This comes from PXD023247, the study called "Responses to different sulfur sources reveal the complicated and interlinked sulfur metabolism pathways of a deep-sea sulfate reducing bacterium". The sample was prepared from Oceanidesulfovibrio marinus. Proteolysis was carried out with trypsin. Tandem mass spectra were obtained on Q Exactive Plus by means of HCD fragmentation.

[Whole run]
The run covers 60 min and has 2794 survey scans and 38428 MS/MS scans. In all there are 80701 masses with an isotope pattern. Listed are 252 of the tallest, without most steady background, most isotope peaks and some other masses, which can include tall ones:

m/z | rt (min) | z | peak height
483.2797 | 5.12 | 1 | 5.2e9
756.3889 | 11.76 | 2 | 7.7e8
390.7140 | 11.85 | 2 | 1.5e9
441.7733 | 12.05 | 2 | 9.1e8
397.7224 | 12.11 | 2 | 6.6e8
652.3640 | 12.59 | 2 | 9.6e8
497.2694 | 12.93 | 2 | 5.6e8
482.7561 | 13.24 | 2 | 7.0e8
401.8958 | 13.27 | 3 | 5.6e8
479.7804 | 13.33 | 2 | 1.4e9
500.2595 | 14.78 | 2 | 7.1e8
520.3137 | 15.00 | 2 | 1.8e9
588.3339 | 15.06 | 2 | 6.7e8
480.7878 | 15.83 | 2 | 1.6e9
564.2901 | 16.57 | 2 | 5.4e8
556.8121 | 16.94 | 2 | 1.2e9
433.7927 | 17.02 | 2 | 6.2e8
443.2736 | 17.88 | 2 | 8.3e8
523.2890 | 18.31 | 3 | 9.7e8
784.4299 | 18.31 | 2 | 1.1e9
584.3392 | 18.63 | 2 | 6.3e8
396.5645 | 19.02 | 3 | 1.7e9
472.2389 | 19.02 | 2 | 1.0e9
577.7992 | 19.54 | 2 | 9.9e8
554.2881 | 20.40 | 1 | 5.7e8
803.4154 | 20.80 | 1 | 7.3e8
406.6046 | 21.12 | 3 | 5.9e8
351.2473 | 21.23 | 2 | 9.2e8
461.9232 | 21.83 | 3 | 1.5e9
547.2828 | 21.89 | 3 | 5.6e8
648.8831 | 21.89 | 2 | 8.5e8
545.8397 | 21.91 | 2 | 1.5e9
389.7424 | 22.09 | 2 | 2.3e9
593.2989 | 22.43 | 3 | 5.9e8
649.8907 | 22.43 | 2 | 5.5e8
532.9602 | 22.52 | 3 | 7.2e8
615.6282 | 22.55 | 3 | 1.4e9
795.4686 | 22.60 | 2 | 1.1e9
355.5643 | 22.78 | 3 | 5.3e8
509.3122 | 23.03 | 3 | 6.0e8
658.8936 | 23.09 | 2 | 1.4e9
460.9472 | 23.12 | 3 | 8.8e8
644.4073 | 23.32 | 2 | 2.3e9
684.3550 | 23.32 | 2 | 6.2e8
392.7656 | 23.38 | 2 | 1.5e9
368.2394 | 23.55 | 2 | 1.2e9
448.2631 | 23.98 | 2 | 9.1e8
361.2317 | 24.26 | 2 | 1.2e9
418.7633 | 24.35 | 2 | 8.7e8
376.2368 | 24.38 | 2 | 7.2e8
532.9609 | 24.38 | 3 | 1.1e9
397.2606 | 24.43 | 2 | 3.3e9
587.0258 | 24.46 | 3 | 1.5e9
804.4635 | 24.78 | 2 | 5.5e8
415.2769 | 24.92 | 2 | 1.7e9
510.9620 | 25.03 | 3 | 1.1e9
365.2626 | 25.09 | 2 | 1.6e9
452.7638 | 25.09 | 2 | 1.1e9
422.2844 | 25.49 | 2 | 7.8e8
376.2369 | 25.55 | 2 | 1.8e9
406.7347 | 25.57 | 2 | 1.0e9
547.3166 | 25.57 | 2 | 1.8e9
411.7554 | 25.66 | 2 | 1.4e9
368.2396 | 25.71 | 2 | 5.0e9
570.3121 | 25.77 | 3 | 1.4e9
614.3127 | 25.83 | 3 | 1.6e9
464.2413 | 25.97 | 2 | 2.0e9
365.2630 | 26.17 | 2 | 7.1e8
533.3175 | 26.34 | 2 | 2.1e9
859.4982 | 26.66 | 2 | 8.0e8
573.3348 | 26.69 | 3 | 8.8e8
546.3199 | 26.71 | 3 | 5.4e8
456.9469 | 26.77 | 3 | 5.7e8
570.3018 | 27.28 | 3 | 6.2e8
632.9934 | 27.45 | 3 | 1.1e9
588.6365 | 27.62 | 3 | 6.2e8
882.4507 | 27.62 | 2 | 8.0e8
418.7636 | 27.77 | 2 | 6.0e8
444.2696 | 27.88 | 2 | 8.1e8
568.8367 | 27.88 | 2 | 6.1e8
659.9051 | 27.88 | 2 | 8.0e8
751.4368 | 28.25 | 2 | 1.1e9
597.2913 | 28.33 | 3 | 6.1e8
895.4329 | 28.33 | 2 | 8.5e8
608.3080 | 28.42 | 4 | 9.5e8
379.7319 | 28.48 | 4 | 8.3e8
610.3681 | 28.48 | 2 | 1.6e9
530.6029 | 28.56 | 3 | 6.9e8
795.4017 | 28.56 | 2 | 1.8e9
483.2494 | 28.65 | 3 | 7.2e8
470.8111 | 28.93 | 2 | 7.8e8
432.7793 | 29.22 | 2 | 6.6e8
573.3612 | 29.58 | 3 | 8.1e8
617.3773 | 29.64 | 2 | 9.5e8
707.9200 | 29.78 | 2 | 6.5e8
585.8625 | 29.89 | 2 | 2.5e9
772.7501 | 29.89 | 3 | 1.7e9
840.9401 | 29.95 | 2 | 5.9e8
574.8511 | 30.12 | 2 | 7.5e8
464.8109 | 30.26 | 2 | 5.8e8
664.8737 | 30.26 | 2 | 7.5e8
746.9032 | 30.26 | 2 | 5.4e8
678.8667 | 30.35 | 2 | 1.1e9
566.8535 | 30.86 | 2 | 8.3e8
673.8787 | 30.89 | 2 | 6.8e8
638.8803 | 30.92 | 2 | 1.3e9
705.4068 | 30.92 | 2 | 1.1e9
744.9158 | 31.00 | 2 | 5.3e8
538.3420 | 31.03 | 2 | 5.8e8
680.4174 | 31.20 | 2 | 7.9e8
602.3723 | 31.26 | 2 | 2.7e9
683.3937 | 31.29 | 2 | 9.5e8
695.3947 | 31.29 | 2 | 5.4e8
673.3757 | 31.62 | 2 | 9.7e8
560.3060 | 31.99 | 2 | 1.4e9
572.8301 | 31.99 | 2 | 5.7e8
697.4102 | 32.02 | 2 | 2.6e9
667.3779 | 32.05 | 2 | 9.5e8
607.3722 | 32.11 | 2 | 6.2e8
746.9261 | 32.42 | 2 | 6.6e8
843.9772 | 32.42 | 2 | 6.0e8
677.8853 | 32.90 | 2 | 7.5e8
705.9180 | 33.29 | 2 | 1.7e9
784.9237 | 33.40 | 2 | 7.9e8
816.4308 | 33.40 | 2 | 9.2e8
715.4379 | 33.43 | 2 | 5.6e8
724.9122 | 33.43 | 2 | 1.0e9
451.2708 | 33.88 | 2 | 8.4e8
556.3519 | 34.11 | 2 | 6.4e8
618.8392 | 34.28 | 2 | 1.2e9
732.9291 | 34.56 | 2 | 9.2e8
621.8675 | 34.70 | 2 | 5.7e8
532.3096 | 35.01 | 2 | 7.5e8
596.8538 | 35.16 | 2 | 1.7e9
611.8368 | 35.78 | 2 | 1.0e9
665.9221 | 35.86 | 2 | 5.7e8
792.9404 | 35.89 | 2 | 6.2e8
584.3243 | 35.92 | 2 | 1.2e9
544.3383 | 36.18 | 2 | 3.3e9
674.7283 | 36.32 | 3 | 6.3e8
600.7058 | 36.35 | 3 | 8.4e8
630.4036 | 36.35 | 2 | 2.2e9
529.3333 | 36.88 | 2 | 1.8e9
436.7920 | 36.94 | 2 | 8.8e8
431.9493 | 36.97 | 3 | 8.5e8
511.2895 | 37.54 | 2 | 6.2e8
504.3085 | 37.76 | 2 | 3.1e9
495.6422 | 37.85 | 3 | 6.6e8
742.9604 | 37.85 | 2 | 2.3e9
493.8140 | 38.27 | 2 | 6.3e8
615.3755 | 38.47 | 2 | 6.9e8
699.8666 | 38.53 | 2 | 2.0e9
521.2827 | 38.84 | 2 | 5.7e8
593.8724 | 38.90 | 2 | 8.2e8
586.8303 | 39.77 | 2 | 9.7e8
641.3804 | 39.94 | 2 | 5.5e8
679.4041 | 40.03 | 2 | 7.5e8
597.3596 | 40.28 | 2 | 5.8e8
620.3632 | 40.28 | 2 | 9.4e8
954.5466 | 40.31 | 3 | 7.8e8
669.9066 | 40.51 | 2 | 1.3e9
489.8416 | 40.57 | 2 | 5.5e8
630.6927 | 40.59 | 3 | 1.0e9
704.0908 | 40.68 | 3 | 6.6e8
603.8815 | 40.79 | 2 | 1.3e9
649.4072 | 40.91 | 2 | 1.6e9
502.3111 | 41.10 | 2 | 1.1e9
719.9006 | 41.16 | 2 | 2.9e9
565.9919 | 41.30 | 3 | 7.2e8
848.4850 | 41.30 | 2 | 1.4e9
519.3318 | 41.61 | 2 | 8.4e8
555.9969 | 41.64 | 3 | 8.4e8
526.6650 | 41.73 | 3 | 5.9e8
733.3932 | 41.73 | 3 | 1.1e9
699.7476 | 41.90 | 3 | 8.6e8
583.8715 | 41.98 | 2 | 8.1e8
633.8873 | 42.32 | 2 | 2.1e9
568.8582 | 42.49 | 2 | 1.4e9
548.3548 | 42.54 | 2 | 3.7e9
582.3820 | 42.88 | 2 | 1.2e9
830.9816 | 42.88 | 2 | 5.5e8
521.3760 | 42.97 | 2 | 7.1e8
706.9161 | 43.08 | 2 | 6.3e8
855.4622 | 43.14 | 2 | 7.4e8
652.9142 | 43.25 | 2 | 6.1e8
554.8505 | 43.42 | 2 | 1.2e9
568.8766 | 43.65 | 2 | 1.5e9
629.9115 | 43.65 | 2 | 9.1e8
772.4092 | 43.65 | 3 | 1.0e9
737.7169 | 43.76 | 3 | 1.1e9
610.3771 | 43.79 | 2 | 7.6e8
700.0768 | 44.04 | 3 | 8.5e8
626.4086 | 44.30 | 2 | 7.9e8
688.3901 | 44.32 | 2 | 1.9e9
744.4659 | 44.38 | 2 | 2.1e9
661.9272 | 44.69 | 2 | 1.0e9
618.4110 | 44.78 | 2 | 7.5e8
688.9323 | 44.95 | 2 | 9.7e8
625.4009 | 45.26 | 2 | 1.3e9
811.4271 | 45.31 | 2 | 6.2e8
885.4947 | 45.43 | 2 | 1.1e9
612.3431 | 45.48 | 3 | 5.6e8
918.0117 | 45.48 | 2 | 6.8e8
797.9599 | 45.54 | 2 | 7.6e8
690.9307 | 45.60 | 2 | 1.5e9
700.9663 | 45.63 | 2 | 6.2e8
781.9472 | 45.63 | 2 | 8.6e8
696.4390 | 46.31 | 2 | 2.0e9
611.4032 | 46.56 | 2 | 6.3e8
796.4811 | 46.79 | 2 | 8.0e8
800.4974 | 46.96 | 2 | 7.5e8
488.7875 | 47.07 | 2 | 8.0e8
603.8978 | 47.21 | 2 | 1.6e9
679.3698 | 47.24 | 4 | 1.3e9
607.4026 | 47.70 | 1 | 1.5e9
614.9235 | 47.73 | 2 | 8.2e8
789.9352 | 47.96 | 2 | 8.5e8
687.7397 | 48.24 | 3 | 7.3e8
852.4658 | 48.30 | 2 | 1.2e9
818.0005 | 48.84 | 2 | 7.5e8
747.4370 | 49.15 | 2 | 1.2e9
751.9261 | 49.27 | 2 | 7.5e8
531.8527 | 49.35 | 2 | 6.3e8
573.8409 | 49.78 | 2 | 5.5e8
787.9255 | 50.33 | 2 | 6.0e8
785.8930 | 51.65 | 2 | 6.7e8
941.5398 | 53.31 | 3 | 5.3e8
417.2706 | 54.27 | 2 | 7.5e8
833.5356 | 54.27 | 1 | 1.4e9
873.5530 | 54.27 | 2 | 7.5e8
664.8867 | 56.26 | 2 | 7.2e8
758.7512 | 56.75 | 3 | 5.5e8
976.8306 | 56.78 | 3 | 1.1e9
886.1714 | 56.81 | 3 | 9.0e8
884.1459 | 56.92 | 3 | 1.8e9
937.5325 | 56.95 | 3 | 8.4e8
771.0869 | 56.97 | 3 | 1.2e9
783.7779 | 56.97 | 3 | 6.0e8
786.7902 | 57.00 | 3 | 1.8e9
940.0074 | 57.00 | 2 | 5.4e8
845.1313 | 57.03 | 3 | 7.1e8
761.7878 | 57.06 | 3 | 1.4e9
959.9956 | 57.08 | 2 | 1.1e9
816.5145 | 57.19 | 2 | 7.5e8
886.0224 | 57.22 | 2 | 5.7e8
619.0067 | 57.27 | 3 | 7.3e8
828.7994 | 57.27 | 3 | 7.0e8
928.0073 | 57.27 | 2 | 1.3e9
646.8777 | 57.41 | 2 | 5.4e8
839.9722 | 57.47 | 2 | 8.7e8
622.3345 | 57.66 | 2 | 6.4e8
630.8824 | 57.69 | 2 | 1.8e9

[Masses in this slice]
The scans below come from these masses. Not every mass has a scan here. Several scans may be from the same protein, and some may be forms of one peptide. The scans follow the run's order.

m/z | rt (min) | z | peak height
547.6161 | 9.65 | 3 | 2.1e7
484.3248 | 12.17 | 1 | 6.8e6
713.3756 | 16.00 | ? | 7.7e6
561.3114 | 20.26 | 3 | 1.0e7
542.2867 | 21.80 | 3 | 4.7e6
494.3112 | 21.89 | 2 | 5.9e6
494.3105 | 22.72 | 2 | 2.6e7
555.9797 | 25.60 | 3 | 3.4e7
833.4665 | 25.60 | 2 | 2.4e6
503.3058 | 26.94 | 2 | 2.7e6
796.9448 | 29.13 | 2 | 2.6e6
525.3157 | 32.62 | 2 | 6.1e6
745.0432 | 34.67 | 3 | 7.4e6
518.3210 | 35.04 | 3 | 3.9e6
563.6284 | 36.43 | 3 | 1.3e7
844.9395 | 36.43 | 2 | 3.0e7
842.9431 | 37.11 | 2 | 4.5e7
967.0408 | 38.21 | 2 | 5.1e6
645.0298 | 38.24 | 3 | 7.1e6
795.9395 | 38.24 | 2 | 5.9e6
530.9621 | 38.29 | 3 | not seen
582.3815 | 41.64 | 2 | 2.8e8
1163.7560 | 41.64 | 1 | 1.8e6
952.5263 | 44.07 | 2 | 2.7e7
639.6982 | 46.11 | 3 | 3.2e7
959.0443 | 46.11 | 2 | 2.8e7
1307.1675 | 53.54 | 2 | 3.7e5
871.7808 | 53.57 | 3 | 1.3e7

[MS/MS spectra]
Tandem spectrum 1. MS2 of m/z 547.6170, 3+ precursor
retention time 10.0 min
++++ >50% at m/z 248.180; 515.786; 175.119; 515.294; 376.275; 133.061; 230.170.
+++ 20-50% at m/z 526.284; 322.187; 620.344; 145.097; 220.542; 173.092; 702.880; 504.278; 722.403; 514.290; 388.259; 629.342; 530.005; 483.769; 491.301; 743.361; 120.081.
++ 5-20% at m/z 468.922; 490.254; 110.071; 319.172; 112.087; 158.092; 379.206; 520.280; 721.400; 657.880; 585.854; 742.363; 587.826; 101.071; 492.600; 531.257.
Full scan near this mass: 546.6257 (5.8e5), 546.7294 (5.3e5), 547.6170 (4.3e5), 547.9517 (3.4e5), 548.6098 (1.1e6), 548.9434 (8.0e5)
Peptide: (+229.16)-TAFM(+15.99)STHEDK(+229.16) - 90%
Fragment assignments: {"Imm-H": 110.071, "Imm-F": 120.081, "cleaved tag": 230.170, "y1": 376.275, "y4(2+)": 379.206, "y2": 491.301, "precursor-CH4SO(3+)": 526.284, "y3": 620.344}

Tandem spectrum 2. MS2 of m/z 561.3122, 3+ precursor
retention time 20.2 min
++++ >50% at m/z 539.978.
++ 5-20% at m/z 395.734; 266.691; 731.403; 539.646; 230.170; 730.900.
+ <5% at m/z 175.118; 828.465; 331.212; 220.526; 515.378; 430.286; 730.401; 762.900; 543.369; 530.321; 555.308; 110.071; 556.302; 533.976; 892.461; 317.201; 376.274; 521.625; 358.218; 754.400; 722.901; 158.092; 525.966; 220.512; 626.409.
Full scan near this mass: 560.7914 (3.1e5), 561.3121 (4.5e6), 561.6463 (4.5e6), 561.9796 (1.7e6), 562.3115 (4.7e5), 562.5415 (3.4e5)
Peptide: (+229.16)-SLIM(+15.99)SDEEK(+229.16)R - 99%
Fragment assignments: {"y1-NH3": 158.092, "y1": 175.118, "cleaved tag": 230.170, "y2(2+)": 266.691, "b1": 317.201, "y3(2+)": 331.212, "y4(2+)": 395.734, "b2": 430.286, "a3": 515.378, "precursor-CH4SO(3+)": 539.978, "b3": 543.369, "precursor-H2O(3+)": 555.308, "b4-CH4SO": 626.409, "b9(2+)": 754.400, "b6-CH4SO": 828.465, "b6": 892.461}

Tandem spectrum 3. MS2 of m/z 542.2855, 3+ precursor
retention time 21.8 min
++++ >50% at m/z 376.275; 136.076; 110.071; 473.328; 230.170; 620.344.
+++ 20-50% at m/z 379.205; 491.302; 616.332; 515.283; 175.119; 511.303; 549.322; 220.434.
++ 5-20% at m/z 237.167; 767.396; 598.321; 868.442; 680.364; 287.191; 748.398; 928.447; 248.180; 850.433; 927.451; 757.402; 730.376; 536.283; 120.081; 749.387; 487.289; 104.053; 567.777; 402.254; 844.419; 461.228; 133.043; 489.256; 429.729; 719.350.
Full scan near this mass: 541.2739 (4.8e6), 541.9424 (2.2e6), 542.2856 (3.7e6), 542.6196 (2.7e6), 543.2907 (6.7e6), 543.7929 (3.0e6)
Against scan 1, this peptide measures about 15.99 Da lighter. Recurring here: that scan's y1, y2, y3 and y4(2+).
Peptide: (+229.16)-TAFMSTHEDK(+229.16) - 99%
Fragment assignments: {"Imm-M": 104.053, "Imm-H": 110.071, "Imm-F": 120.081, "cleaved tag": 230.170, "y1": 376.275, "y4(2+)": 379.205, "b2": 402.254, "y5(2+)": 429.729, "y2": 491.302, "precursor-H2O(3+)": 536.283, "b3": 549.322, "b8(2+)": 567.777, "y3": 620.344, "b4": 680.364, "b5-H2O": 749.387, "y4": 757.402, "b5": 767.396, "b6-H2O": 850.433, "b6": 868.442, "y6-NH3": 928.447}

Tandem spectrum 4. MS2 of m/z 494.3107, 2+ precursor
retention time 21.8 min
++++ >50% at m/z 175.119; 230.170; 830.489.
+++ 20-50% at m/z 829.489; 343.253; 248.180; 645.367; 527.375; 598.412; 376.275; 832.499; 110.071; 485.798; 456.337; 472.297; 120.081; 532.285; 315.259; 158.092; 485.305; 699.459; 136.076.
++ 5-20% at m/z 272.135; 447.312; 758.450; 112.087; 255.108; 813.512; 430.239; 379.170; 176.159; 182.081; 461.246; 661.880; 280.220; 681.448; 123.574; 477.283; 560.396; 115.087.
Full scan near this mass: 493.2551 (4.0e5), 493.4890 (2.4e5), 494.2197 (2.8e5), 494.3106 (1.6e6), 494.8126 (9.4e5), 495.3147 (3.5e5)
Peptide: (+229.16)-LIAATNR - 35% or (+229.16)-IIAATNR - 35% or (+229.16)-ILAATNR - 25%
I/L variants: identical fragment masses.
Fragment assignments (first sequence): {"Imm-R-NH3": 112.087, "y1-NH3": 158.092, "y1": 175.119, "cleaved tag": 230.170, "y2-NH3": 272.135, "a1": 315.259, "b1": 343.253, "b2": 456.337, "y4": 461.246, "precursor-H2O(2+)": 485.305, "precursor-NH3(2+)": 485.798, "b3": 527.375, "y5": 532.285, "b4": 598.412, "y6": 645.367, "b5-H2O": 681.448, "b5": 699.459}

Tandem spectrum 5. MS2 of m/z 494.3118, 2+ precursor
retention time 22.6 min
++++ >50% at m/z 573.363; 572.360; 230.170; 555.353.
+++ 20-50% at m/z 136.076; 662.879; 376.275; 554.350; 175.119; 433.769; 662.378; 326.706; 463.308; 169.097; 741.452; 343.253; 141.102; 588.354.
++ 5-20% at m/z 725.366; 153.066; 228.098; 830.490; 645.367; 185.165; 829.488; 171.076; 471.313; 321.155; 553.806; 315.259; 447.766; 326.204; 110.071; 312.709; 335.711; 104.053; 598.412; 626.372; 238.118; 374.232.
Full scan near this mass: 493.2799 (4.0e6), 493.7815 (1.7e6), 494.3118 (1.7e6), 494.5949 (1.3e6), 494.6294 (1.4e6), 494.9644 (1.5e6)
Peptide: (+229.16)-LIAATNR - 30% or (+229.16)-IIAATNR - 30% or (+229.16)-ILAATNR - 25%
I/L variants: identical fragment masses.
Fragment assignments (first sequence): {"y1": 175.119, "cleaved tag": 230.170, "a1": 315.259, "b1": 343.253, "b4": 598.412, "y6": 645.367}

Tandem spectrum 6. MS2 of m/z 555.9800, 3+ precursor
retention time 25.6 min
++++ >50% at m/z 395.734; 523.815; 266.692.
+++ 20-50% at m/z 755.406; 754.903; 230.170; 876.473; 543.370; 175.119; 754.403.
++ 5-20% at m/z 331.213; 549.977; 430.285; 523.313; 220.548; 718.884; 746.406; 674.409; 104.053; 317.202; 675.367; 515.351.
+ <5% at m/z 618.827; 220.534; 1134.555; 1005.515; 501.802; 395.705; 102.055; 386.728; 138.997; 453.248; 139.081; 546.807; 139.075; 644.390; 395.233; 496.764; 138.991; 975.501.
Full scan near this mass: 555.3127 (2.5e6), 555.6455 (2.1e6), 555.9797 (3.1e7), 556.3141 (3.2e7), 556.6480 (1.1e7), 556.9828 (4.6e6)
Against scan 2, the neutral mass is about 16.00 Da lighter. Recurring here: that scan's b1, b2, b3, y1, y2(2+), y3(2+) and y4(2+). Moved by the same mass, divided by the ion's charge: scan 2's b6 to 876.473, b9(2+) to 746.406.
Peptide: (+229.16)-SLIMSDEEK(+229.16)R - 99%
Fragment assignments: {"Imm-E": 102.055, "Imm-M": 104.053, "y1": 175.119, "cleaved tag": 230.170, "y2(2+)": 266.692, "b1": 317.202, "y3(2+)": 331.213, "y4-H2O(2+)": 386.728, "y4(2+)": 395.734, "b2": 430.285, "y5(2+)": 453.248, "y6(2+)": 496.764, "y2-NH3": 515.351, "b3": 543.370, "precursor-H2O(3+)": 549.977, "y8(2+)": 618.827, "y3-NH3": 644.390, "b4": 674.409, "y9(2+)": 675.367, "b9(2+)": 746.406, "b6": 876.473, "y6-NH3": 975.501, "b7": 1005.515, "b8": 1134.555}

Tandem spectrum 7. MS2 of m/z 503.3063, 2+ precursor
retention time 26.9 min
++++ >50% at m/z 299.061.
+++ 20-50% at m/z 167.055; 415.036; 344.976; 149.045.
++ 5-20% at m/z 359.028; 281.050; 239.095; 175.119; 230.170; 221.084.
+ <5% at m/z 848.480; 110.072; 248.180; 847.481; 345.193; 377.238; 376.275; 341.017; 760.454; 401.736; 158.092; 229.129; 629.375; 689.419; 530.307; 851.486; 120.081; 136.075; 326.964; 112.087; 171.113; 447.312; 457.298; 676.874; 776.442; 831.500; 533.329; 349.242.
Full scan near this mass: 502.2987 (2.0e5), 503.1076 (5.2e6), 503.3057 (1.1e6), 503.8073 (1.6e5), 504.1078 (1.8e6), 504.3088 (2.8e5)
Peptide: (+229.16)-FVGVGAAR - 90%
Fragment assignments: {"Imm-R-NH3": 112.087, "Imm-F": 120.081, "y1-NH3": 158.092, "y1": 175.119, "y2-NH3": 229.129, "cleaved tag": 230.170, "a1": 349.242, "b1": 377.238, "y6": 530.307, "b3": 533.329, "y7": 629.375, "b5": 689.419, "b6": 760.454, "b7": 831.500}

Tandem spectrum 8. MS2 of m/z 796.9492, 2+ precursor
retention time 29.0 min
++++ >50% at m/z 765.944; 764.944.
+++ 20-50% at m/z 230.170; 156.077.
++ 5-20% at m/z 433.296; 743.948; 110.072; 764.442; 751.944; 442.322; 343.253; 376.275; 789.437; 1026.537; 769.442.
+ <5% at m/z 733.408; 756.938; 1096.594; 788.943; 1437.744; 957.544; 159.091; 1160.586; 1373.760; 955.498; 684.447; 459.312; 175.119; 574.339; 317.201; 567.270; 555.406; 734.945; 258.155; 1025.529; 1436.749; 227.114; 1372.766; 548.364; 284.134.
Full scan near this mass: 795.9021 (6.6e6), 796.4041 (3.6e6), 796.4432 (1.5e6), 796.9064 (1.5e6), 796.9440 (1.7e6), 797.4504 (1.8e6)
Peptide: unassigned

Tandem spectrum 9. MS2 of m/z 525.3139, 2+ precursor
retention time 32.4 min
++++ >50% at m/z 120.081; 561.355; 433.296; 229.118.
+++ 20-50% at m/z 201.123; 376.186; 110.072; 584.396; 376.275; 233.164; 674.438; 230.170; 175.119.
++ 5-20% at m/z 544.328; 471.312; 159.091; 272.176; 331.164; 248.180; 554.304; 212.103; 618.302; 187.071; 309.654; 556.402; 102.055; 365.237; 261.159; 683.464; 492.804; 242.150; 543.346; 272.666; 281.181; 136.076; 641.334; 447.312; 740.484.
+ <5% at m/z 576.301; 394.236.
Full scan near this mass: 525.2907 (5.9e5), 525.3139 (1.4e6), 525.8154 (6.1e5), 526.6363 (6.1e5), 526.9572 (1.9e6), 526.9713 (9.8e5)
Peptide: DLFIQGK(+229.16) - 98%
Fragment assignments: {"Imm-F": 120.081, "a2": 201.123, "b2": 229.118, "cleaved tag": 230.170, "int LF-CO": 233.164, "int IQ": 242.150, "int LF": 261.159, "b3": 376.186, "y1": 376.275, "y2": 433.296, "y3-H2O": 543.346, "y3-NH3": 544.328, "y3": 561.355, "y4": 674.438}

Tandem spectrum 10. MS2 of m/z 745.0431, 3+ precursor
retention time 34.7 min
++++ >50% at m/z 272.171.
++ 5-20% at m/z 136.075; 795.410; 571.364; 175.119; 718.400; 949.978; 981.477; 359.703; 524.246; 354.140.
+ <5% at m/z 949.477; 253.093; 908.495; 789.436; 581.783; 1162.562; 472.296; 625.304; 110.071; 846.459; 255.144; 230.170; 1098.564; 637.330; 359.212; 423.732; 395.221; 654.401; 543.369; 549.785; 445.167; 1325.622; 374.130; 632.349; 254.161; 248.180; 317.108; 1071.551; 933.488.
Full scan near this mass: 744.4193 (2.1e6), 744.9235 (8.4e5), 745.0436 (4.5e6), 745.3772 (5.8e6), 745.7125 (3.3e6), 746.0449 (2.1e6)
Peptide: (+229.16)-ELVM(+15.99)AGSNDYLGLTHDPR - 99%
Fragment assignments: {"Imm-H": 110.071, "Imm-Y": 136.075, "y1": 175.119, "cleaved tag": 230.170, "int HD": 253.093, "y2-H2O": 254.161, "y2-NH3": 255.144, "y2": 272.171, "int SND": 317.108, "int THD": 354.140, "b1": 359.212, "int GSND": 374.130, "b2": 472.296, "a3": 543.369, "b3": 571.364, "y5": 625.304, "b4-CH4SO": 654.401, "b4": 718.400, "b5": 789.436, "y7": 795.410, "b6": 846.459, "y8": 908.495, "b7": 933.488, "b16(2+)": 981.477, "y9": 1071.551, "b9-CH4SO": 1098.564, "b9": 1162.562, "b10": 1325.622}

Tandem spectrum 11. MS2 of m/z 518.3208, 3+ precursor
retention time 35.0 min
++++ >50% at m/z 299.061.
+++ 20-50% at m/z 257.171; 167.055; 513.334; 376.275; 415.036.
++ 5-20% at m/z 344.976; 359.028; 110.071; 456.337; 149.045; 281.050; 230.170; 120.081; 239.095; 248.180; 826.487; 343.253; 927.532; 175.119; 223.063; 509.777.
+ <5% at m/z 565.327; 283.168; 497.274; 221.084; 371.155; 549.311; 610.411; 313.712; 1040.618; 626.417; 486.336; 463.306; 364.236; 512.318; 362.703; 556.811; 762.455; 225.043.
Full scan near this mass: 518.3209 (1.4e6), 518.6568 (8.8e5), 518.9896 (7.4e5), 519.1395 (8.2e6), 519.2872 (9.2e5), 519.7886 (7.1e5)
Peptide: (+229.16)-LLPGTDTLHK(+229.16) - 99%
Fragment assignments: {"Imm-H": 110.071, "cleaved tag": 230.170, "y2(2+)": 257.171, "y3(2+)": 313.712, "b1": 343.253, "y4(2+)": 364.236, "int PGTD": 371.155, "y1": 376.275, "b2": 456.337, "precursor-H2O(3+)": 512.318, "y2": 513.334, "y8(2+)": 549.311, "b4": 610.411, "y3": 626.417, "b6": 826.487, "b7": 927.532, "b8": 1040.618}

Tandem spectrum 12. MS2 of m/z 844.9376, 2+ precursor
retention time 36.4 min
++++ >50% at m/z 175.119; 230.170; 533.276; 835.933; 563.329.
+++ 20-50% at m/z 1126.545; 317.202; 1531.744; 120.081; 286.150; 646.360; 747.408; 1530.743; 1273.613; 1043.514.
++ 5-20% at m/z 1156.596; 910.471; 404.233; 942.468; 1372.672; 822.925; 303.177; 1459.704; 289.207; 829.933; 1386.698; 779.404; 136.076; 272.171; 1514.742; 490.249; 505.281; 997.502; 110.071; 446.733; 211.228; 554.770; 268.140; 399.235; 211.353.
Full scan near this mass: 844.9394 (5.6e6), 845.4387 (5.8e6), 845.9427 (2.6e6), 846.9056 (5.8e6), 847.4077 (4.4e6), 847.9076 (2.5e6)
Peptide: (+229.16)-SSELTYSEFIQR - 99%
Fragment assignments: {"Imm-F": 120.081, "Imm-Y": 136.076, "y1": 175.119, "cleaved tag": 230.170, "y2-NH3": 286.150, "a1": 289.207, "y2": 303.177, "b1": 317.202, "y3-NH3": 399.235, "b2": 404.233, "a3": 505.281, "b3": 533.276, "y4": 563.329, "b4": 646.360, "b5": 747.408, "y6": 779.404, "precursor-H2O(2+)": 835.933, "b6": 910.471, "y7": 942.468, "b7": 997.502, "y8": 1043.514, "b8": 1126.545, "y9": 1156.596, "b9": 1273.613, "y11": 1372.672, "b10": 1386.698, "b11": 1514.742}

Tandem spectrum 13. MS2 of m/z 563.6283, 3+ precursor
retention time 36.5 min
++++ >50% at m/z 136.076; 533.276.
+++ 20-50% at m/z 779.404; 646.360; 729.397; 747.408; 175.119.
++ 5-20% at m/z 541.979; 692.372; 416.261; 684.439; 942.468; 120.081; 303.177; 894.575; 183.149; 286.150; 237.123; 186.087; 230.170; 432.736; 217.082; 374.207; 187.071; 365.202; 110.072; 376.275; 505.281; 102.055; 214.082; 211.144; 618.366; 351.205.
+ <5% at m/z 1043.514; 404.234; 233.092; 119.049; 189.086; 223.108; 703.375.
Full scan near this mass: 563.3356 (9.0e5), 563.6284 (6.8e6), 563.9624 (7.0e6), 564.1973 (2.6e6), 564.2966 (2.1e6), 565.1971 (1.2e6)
Same neutral mass as scan 12, in a different charge state and at about the same time. Shared peaks include that scan's b3, b4, b5, y1, y2, y6, y7 and y8.
Peptide: (+229.16)-SSELTYSEFIQR - 99%
Fragment assignments: {"Imm-E": 102.055, "Imm-F": 120.081, "Imm-Y": 136.076, "y1": 175.119, "int SE-CO": 189.086, "int SE": 217.082, "cleaved tag": 230.170, "y2-NH3": 286.150, "y2": 303.177, "b2": 404.234, "y3": 416.261, "a3": 505.281, "b3": 533.276, "a4": 618.366, "b4": 646.360, "y5": 692.372, "b5-H2O": 729.397, "b5": 747.408, "y6": 779.404, "y7": 942.468, "y8": 1043.514}

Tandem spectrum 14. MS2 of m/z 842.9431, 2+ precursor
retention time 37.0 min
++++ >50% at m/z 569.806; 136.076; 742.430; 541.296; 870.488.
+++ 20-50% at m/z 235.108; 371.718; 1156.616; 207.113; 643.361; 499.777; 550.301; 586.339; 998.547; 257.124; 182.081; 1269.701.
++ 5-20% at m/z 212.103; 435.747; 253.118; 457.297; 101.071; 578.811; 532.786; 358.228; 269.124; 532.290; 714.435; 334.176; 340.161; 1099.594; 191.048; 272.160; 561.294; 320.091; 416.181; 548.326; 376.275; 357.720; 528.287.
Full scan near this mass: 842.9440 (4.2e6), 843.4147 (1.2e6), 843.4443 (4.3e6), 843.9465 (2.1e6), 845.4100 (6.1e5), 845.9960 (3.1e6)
Peptide: (+229.16)-QVEGVQQTGLYAY - 99%
Fragment assignments: {"Imm-Q": 101.071, "Imm-Y": 136.076, "y1": 182.081, "y2-H2O": 235.108, "y2": 253.118, "int QQ": 257.124, "int TGL": 272.160, "int GLY": 334.176, "b1": 358.228, "y3": 416.181, "b2": 457.297, "b3": 586.339, "b4": 643.361, "a5": 714.435, "b5": 742.430, "b6": 870.488, "b7": 998.547, "b8": 1099.594, "b9": 1156.616, "b10": 1269.701}

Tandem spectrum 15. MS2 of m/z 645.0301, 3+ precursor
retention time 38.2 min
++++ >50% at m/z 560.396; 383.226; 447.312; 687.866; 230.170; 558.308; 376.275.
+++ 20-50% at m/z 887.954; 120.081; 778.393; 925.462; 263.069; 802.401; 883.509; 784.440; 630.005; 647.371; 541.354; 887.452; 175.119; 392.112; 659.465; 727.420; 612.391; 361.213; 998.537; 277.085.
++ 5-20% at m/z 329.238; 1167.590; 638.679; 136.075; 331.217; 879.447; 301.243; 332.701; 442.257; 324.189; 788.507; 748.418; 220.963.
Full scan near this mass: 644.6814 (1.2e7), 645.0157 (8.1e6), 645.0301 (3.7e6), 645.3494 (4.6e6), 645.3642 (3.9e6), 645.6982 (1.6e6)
Peptide: (+229.16)-TPIADGVDM(+15.99)EVIAK(+229.16) - 99%
Fragment assignments: {"cleaved tag": 230.170, "int DM(+15.99)": 263.069, "int M(+15.99)E": 277.085, "b1": 331.217, "y1": 376.275, "int DM(+15.99)E": 392.112, "y2": 447.312, "b3": 541.354, "y3": 560.396, "b4": 612.391, "y4": 659.465, "y11-H2O(2+)": 687.866, "b5": 727.420, "b6": 784.440, "y5": 788.507, "b7": 883.509, "b8": 998.537}

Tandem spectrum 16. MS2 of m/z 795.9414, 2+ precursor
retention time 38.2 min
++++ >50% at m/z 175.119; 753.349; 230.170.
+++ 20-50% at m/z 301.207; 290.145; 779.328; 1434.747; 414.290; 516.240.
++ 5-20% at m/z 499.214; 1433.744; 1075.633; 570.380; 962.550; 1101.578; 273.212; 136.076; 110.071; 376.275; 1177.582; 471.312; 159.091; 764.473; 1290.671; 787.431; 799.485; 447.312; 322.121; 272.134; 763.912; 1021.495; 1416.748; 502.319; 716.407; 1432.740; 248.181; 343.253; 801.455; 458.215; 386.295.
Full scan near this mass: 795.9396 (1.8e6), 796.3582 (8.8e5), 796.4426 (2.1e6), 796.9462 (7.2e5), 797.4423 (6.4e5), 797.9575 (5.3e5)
Peptide: (+229.16)-ALGVTQYLPEDR - 99%
Fragment assignments: {"Imm-Y": 136.076, "y1": 175.119, "cleaved tag": 230.170, "y2-H2O": 272.134, "a1": 273.212, "y2": 290.145, "b1": 301.207, "a2": 386.295, "b2": 414.290, "b3": 471.312, "y4-NH3": 499.214, "y4": 516.240, "b4": 570.380, "b6": 799.485, "b7": 962.550, "y8": 1021.495, "b8": 1075.633, "y10": 1177.582, "y11": 1290.671, "b11": 1416.748}

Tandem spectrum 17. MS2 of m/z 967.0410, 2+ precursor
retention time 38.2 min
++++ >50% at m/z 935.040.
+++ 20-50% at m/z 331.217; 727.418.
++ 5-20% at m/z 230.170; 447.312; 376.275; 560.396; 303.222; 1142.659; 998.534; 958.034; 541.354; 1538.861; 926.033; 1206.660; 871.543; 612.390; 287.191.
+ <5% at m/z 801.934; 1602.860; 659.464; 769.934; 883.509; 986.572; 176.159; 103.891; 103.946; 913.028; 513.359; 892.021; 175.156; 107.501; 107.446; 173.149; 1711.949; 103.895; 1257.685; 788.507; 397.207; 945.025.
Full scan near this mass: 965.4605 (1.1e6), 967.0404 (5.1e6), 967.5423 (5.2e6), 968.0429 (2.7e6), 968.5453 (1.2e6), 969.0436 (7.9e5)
The same neutral mass as scan 15, in a different charge state and at about the same time. Shared peaks include scan 15's b5, b7, b8, y1, y2, y3, y4 and y5.
Peptide: (+229.16)-TPIADGVDM(+15.99)EVIAK(+229.16) - 99%
Fragment assignments: {"cleaved tag": 230.170, "a1": 303.222, "b1": 331.217, "y1": 376.275, "int PIAD": 397.207, "y2": 447.312, "a3": 513.359, "b3": 541.354, "y3": 560.396, "b4": 612.390, "y4": 659.464, "b5": 727.418, "y13-CH4SO(2+)": 769.934, "y5": 788.507, "y13(2+)": 801.934, "y6-CH4SO": 871.543, "b7": 883.509, "precursor-CH4SO(2+)": 935.040, "precursor-H2O(2+)": 958.034, "y7-CH4SO": 986.572, "b8": 998.534, "y9-CH4SO": 1142.659, "y9": 1206.660, "y10-CH4SO": 1257.685, "y13-CH4SO": 1538.861, "y13": 1602.860}

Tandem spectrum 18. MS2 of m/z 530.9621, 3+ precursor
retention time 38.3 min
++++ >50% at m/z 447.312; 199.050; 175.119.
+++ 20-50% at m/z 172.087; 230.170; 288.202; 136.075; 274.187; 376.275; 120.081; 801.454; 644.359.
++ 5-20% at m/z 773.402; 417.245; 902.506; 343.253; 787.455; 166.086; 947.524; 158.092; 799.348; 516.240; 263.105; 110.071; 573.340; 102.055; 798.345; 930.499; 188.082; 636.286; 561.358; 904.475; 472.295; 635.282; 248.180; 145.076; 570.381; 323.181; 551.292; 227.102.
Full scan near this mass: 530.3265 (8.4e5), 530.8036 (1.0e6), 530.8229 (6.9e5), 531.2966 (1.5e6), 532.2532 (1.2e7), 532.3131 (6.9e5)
The same neutral mass as scan 16, in a different charge state and at about the same time. Recurring here: that scan's b4, y1 and y4.
Peptide: (+229.16)-ALGVTQYLPEDR - 85%
Fragment assignments: {"Imm-E": 102.055, "Imm-Y": 136.075, "y1-NH3": 158.092, "y1": 175.119, "cleaved tag": 230.170, "y4": 516.240, "b4": 570.381}

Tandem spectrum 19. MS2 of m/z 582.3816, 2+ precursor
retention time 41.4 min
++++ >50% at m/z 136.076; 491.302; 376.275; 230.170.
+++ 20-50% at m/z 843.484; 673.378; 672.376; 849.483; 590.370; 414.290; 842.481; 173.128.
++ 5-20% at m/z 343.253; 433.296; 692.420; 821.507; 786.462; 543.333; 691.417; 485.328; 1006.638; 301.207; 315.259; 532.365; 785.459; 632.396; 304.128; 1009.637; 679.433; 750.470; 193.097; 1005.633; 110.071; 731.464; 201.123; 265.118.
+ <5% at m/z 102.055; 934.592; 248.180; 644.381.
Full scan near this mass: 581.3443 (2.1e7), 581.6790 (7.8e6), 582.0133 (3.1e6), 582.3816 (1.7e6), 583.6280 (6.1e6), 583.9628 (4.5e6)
Peptide: (+229.16)-LAAFVGK(+229.16) - 99%
Fragment assignments: {"cleaved tag": 230.170, "a1": 315.259, "b1": 343.253, "y1": 376.275, "b2": 414.290, "y2": 433.296, "b3": 485.328, "y3": 532.365, "b4": 632.396, "y4": 679.433, "b5": 731.464, "y5": 750.470, "y6": 821.507}

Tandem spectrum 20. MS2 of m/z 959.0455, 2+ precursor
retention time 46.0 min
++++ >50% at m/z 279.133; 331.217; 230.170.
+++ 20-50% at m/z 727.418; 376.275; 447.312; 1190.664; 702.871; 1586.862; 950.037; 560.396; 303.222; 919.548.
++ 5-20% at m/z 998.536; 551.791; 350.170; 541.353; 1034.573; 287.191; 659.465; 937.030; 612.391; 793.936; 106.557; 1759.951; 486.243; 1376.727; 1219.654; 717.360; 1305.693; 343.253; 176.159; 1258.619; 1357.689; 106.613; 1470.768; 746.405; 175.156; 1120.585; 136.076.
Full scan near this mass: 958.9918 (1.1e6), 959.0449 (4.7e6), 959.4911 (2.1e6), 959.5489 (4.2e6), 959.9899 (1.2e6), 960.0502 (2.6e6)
Against scan 17, the neutral mass is about 15.99 Da lighter. Shared peaks include that scan's b3, b4, b5, b8, y1, y2, y3 and y4. Shifted by that mass, divided by the ion's charge: scan 17's y9 to 1190.664, y13 to 1586.862, y13(2+) to 793.936.
Peptide: (+229.16)-TPIADGVDMEVIAK(+229.16) - 99%
Fragment assignments: {"cleaved tag": 230.170, "a1": 303.222, "b1": 331.217, "y1": 376.275, "y2": 447.312, "b3": 541.353, "y3": 560.396, "b4": 612.391, "y4": 659.465, "b5": 727.418, "y13(2+)": 793.936, "y6": 919.548, "precursor-H2O(2+)": 950.037, "b8": 998.536, "y7": 1034.573, "y9": 1190.664, "b10": 1258.619, "y10": 1305.693, "b11": 1357.689, "y11": 1376.727, "b12": 1470.768, "y13": 1586.862}

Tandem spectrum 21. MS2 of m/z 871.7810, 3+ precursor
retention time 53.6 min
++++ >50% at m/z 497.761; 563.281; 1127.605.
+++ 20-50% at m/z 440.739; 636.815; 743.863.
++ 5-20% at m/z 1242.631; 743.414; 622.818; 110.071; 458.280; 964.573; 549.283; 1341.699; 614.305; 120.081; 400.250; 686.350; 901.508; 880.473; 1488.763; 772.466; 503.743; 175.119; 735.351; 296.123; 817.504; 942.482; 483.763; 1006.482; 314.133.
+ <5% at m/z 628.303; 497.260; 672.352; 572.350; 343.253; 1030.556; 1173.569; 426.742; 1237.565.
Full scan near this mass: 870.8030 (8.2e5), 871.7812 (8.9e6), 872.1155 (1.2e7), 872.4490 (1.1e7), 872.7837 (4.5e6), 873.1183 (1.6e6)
Peptide: (+229.16)-IIM(+15.99)LTFPSEVSGSPM(+15.99)VC(+57.02)NLTR - 90%
Fragment assignments: {"Imm-F": 120.081, "y1": 175.119, "b1": 343.253, "y8(2+)": 503.743, "b5": 817.504, "y8-CH4SO": 942.482, "b6": 964.573, "y8": 1006.482, "y11-CH4SO": 1173.569, "y11": 1237.565}

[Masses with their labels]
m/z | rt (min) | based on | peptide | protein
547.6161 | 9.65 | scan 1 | (+229.16)-TAFM(+15.99)STHEDK(+229.16) | Pyridoxal phosphate-dependent aminotransferase family protein (A0A6P1ZG08)
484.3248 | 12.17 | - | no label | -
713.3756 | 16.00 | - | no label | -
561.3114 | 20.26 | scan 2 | (+229.16)-SLIM(+15.99)SDEEK(+229.16)R | ftsH
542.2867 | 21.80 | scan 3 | (+229.16)-TAFMSTHEDK(+229.16) | Pyridoxal phosphate-dependent aminotransferase family protein (A0A6P1ZG08)
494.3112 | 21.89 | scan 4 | (+229.16)-LIAATNR (I or L uncertain) | ftsH
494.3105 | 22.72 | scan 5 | (+229.16)-LIAATNR (I or L uncertain) | ftsH
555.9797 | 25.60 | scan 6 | (+229.16)-SLIMSDEEK(+229.16)R | ftsH
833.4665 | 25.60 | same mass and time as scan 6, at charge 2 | (+229.16)-SLIMSDEEK(+229.16)R | ftsH
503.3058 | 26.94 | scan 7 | (+229.16)-FVGVGAAR | ftsH
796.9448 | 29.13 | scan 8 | no label | -
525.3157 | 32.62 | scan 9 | DLFIQGK(+229.16) | ftsH
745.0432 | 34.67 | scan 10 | (+229.16)-ELVM(+15.99)AGSNDYLGLTHDPR | Pyridoxal phosphate-dependent aminotransferase family protein (A0A6P1ZG08)
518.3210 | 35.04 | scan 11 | (+229.16)-LLPGTDTLHK(+229.16) | ftsH
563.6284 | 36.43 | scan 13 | (+229.16)-SSELTYSEFIQR | ftsH
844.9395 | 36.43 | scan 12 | (+229.16)-SSELTYSEFIQR | ftsH
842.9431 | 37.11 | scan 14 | (+229.16)-QVEGVQQTGLYAY | Pyridoxal phosphate-dependent aminotransferase family protein (A0A6P1ZG08)
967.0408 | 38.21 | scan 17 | (+229.16)-TPIADGVDM(+15.99)EVIAK(+229.16) | ftsH
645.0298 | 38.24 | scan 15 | (+229.16)-TPIADGVDM(+15.99)EVIAK(+229.16) | ftsH
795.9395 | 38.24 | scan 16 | (+229.16)-ALGVTQYLPEDR | ftsH
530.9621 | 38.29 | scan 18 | (+229.16)-ALGVTQYLPEDR | ftsH
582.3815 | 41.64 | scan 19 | (+229.16)-LAAFVGK(+229.16) | Pyridoxal phosphate-dependent aminotransferase family protein (A0A6P1ZG08)
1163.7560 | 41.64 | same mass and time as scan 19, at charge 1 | (+229.16)-LAAFVGK(+229.16) | Pyridoxal phosphate-dependent aminotransferase family protein (A0A6P1ZG08)
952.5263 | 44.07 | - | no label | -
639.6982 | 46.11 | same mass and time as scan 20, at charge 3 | (+229.16)-TPIADGVDMEVIAK(+229.16) | ftsH
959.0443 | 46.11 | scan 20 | (+229.16)-TPIADGVDMEVIAK(+229.16) | ftsH
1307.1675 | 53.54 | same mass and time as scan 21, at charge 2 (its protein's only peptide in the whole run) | (+229.16)-IIM(+15.99)LTFPSEVSGSPM(+15.99)VC(+57.02)NLTR | (Fe-S)-binding protein (A0A6P1ZIN7) (rests on one peptide)
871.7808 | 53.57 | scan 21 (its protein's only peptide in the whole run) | (+229.16)-IIM(+15.99)LTFPSEVSGSPM(+15.99)VC(+57.02)NLTR | (Fe-S)-binding protein (A0A6P1ZIN7) (rests on one peptide)

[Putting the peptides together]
- Scans 1, 3, 10, 14 and 19: 4 peptides of Pyridoxal phosphate-dependent aminotransferase family protein (DQK91_13205, A0A6P1ZG08). These scans cover residues 13-25, 43-60, 96-102 and 371-380 of its 423 residues.
- Scans 2, 4, 5, 6, 7, 9, 11, 12, 13, 15, 16, 17, 18 and 20: 8 peptides of ATP-dependent zinc metalloprotease FtsH (ftsH, A0ABX6NET4). These scans cover residues 32-43, 226-233, 236-242, 294-300, 339-352, 401-410, 425-434 and 443-454 of its 668 residues.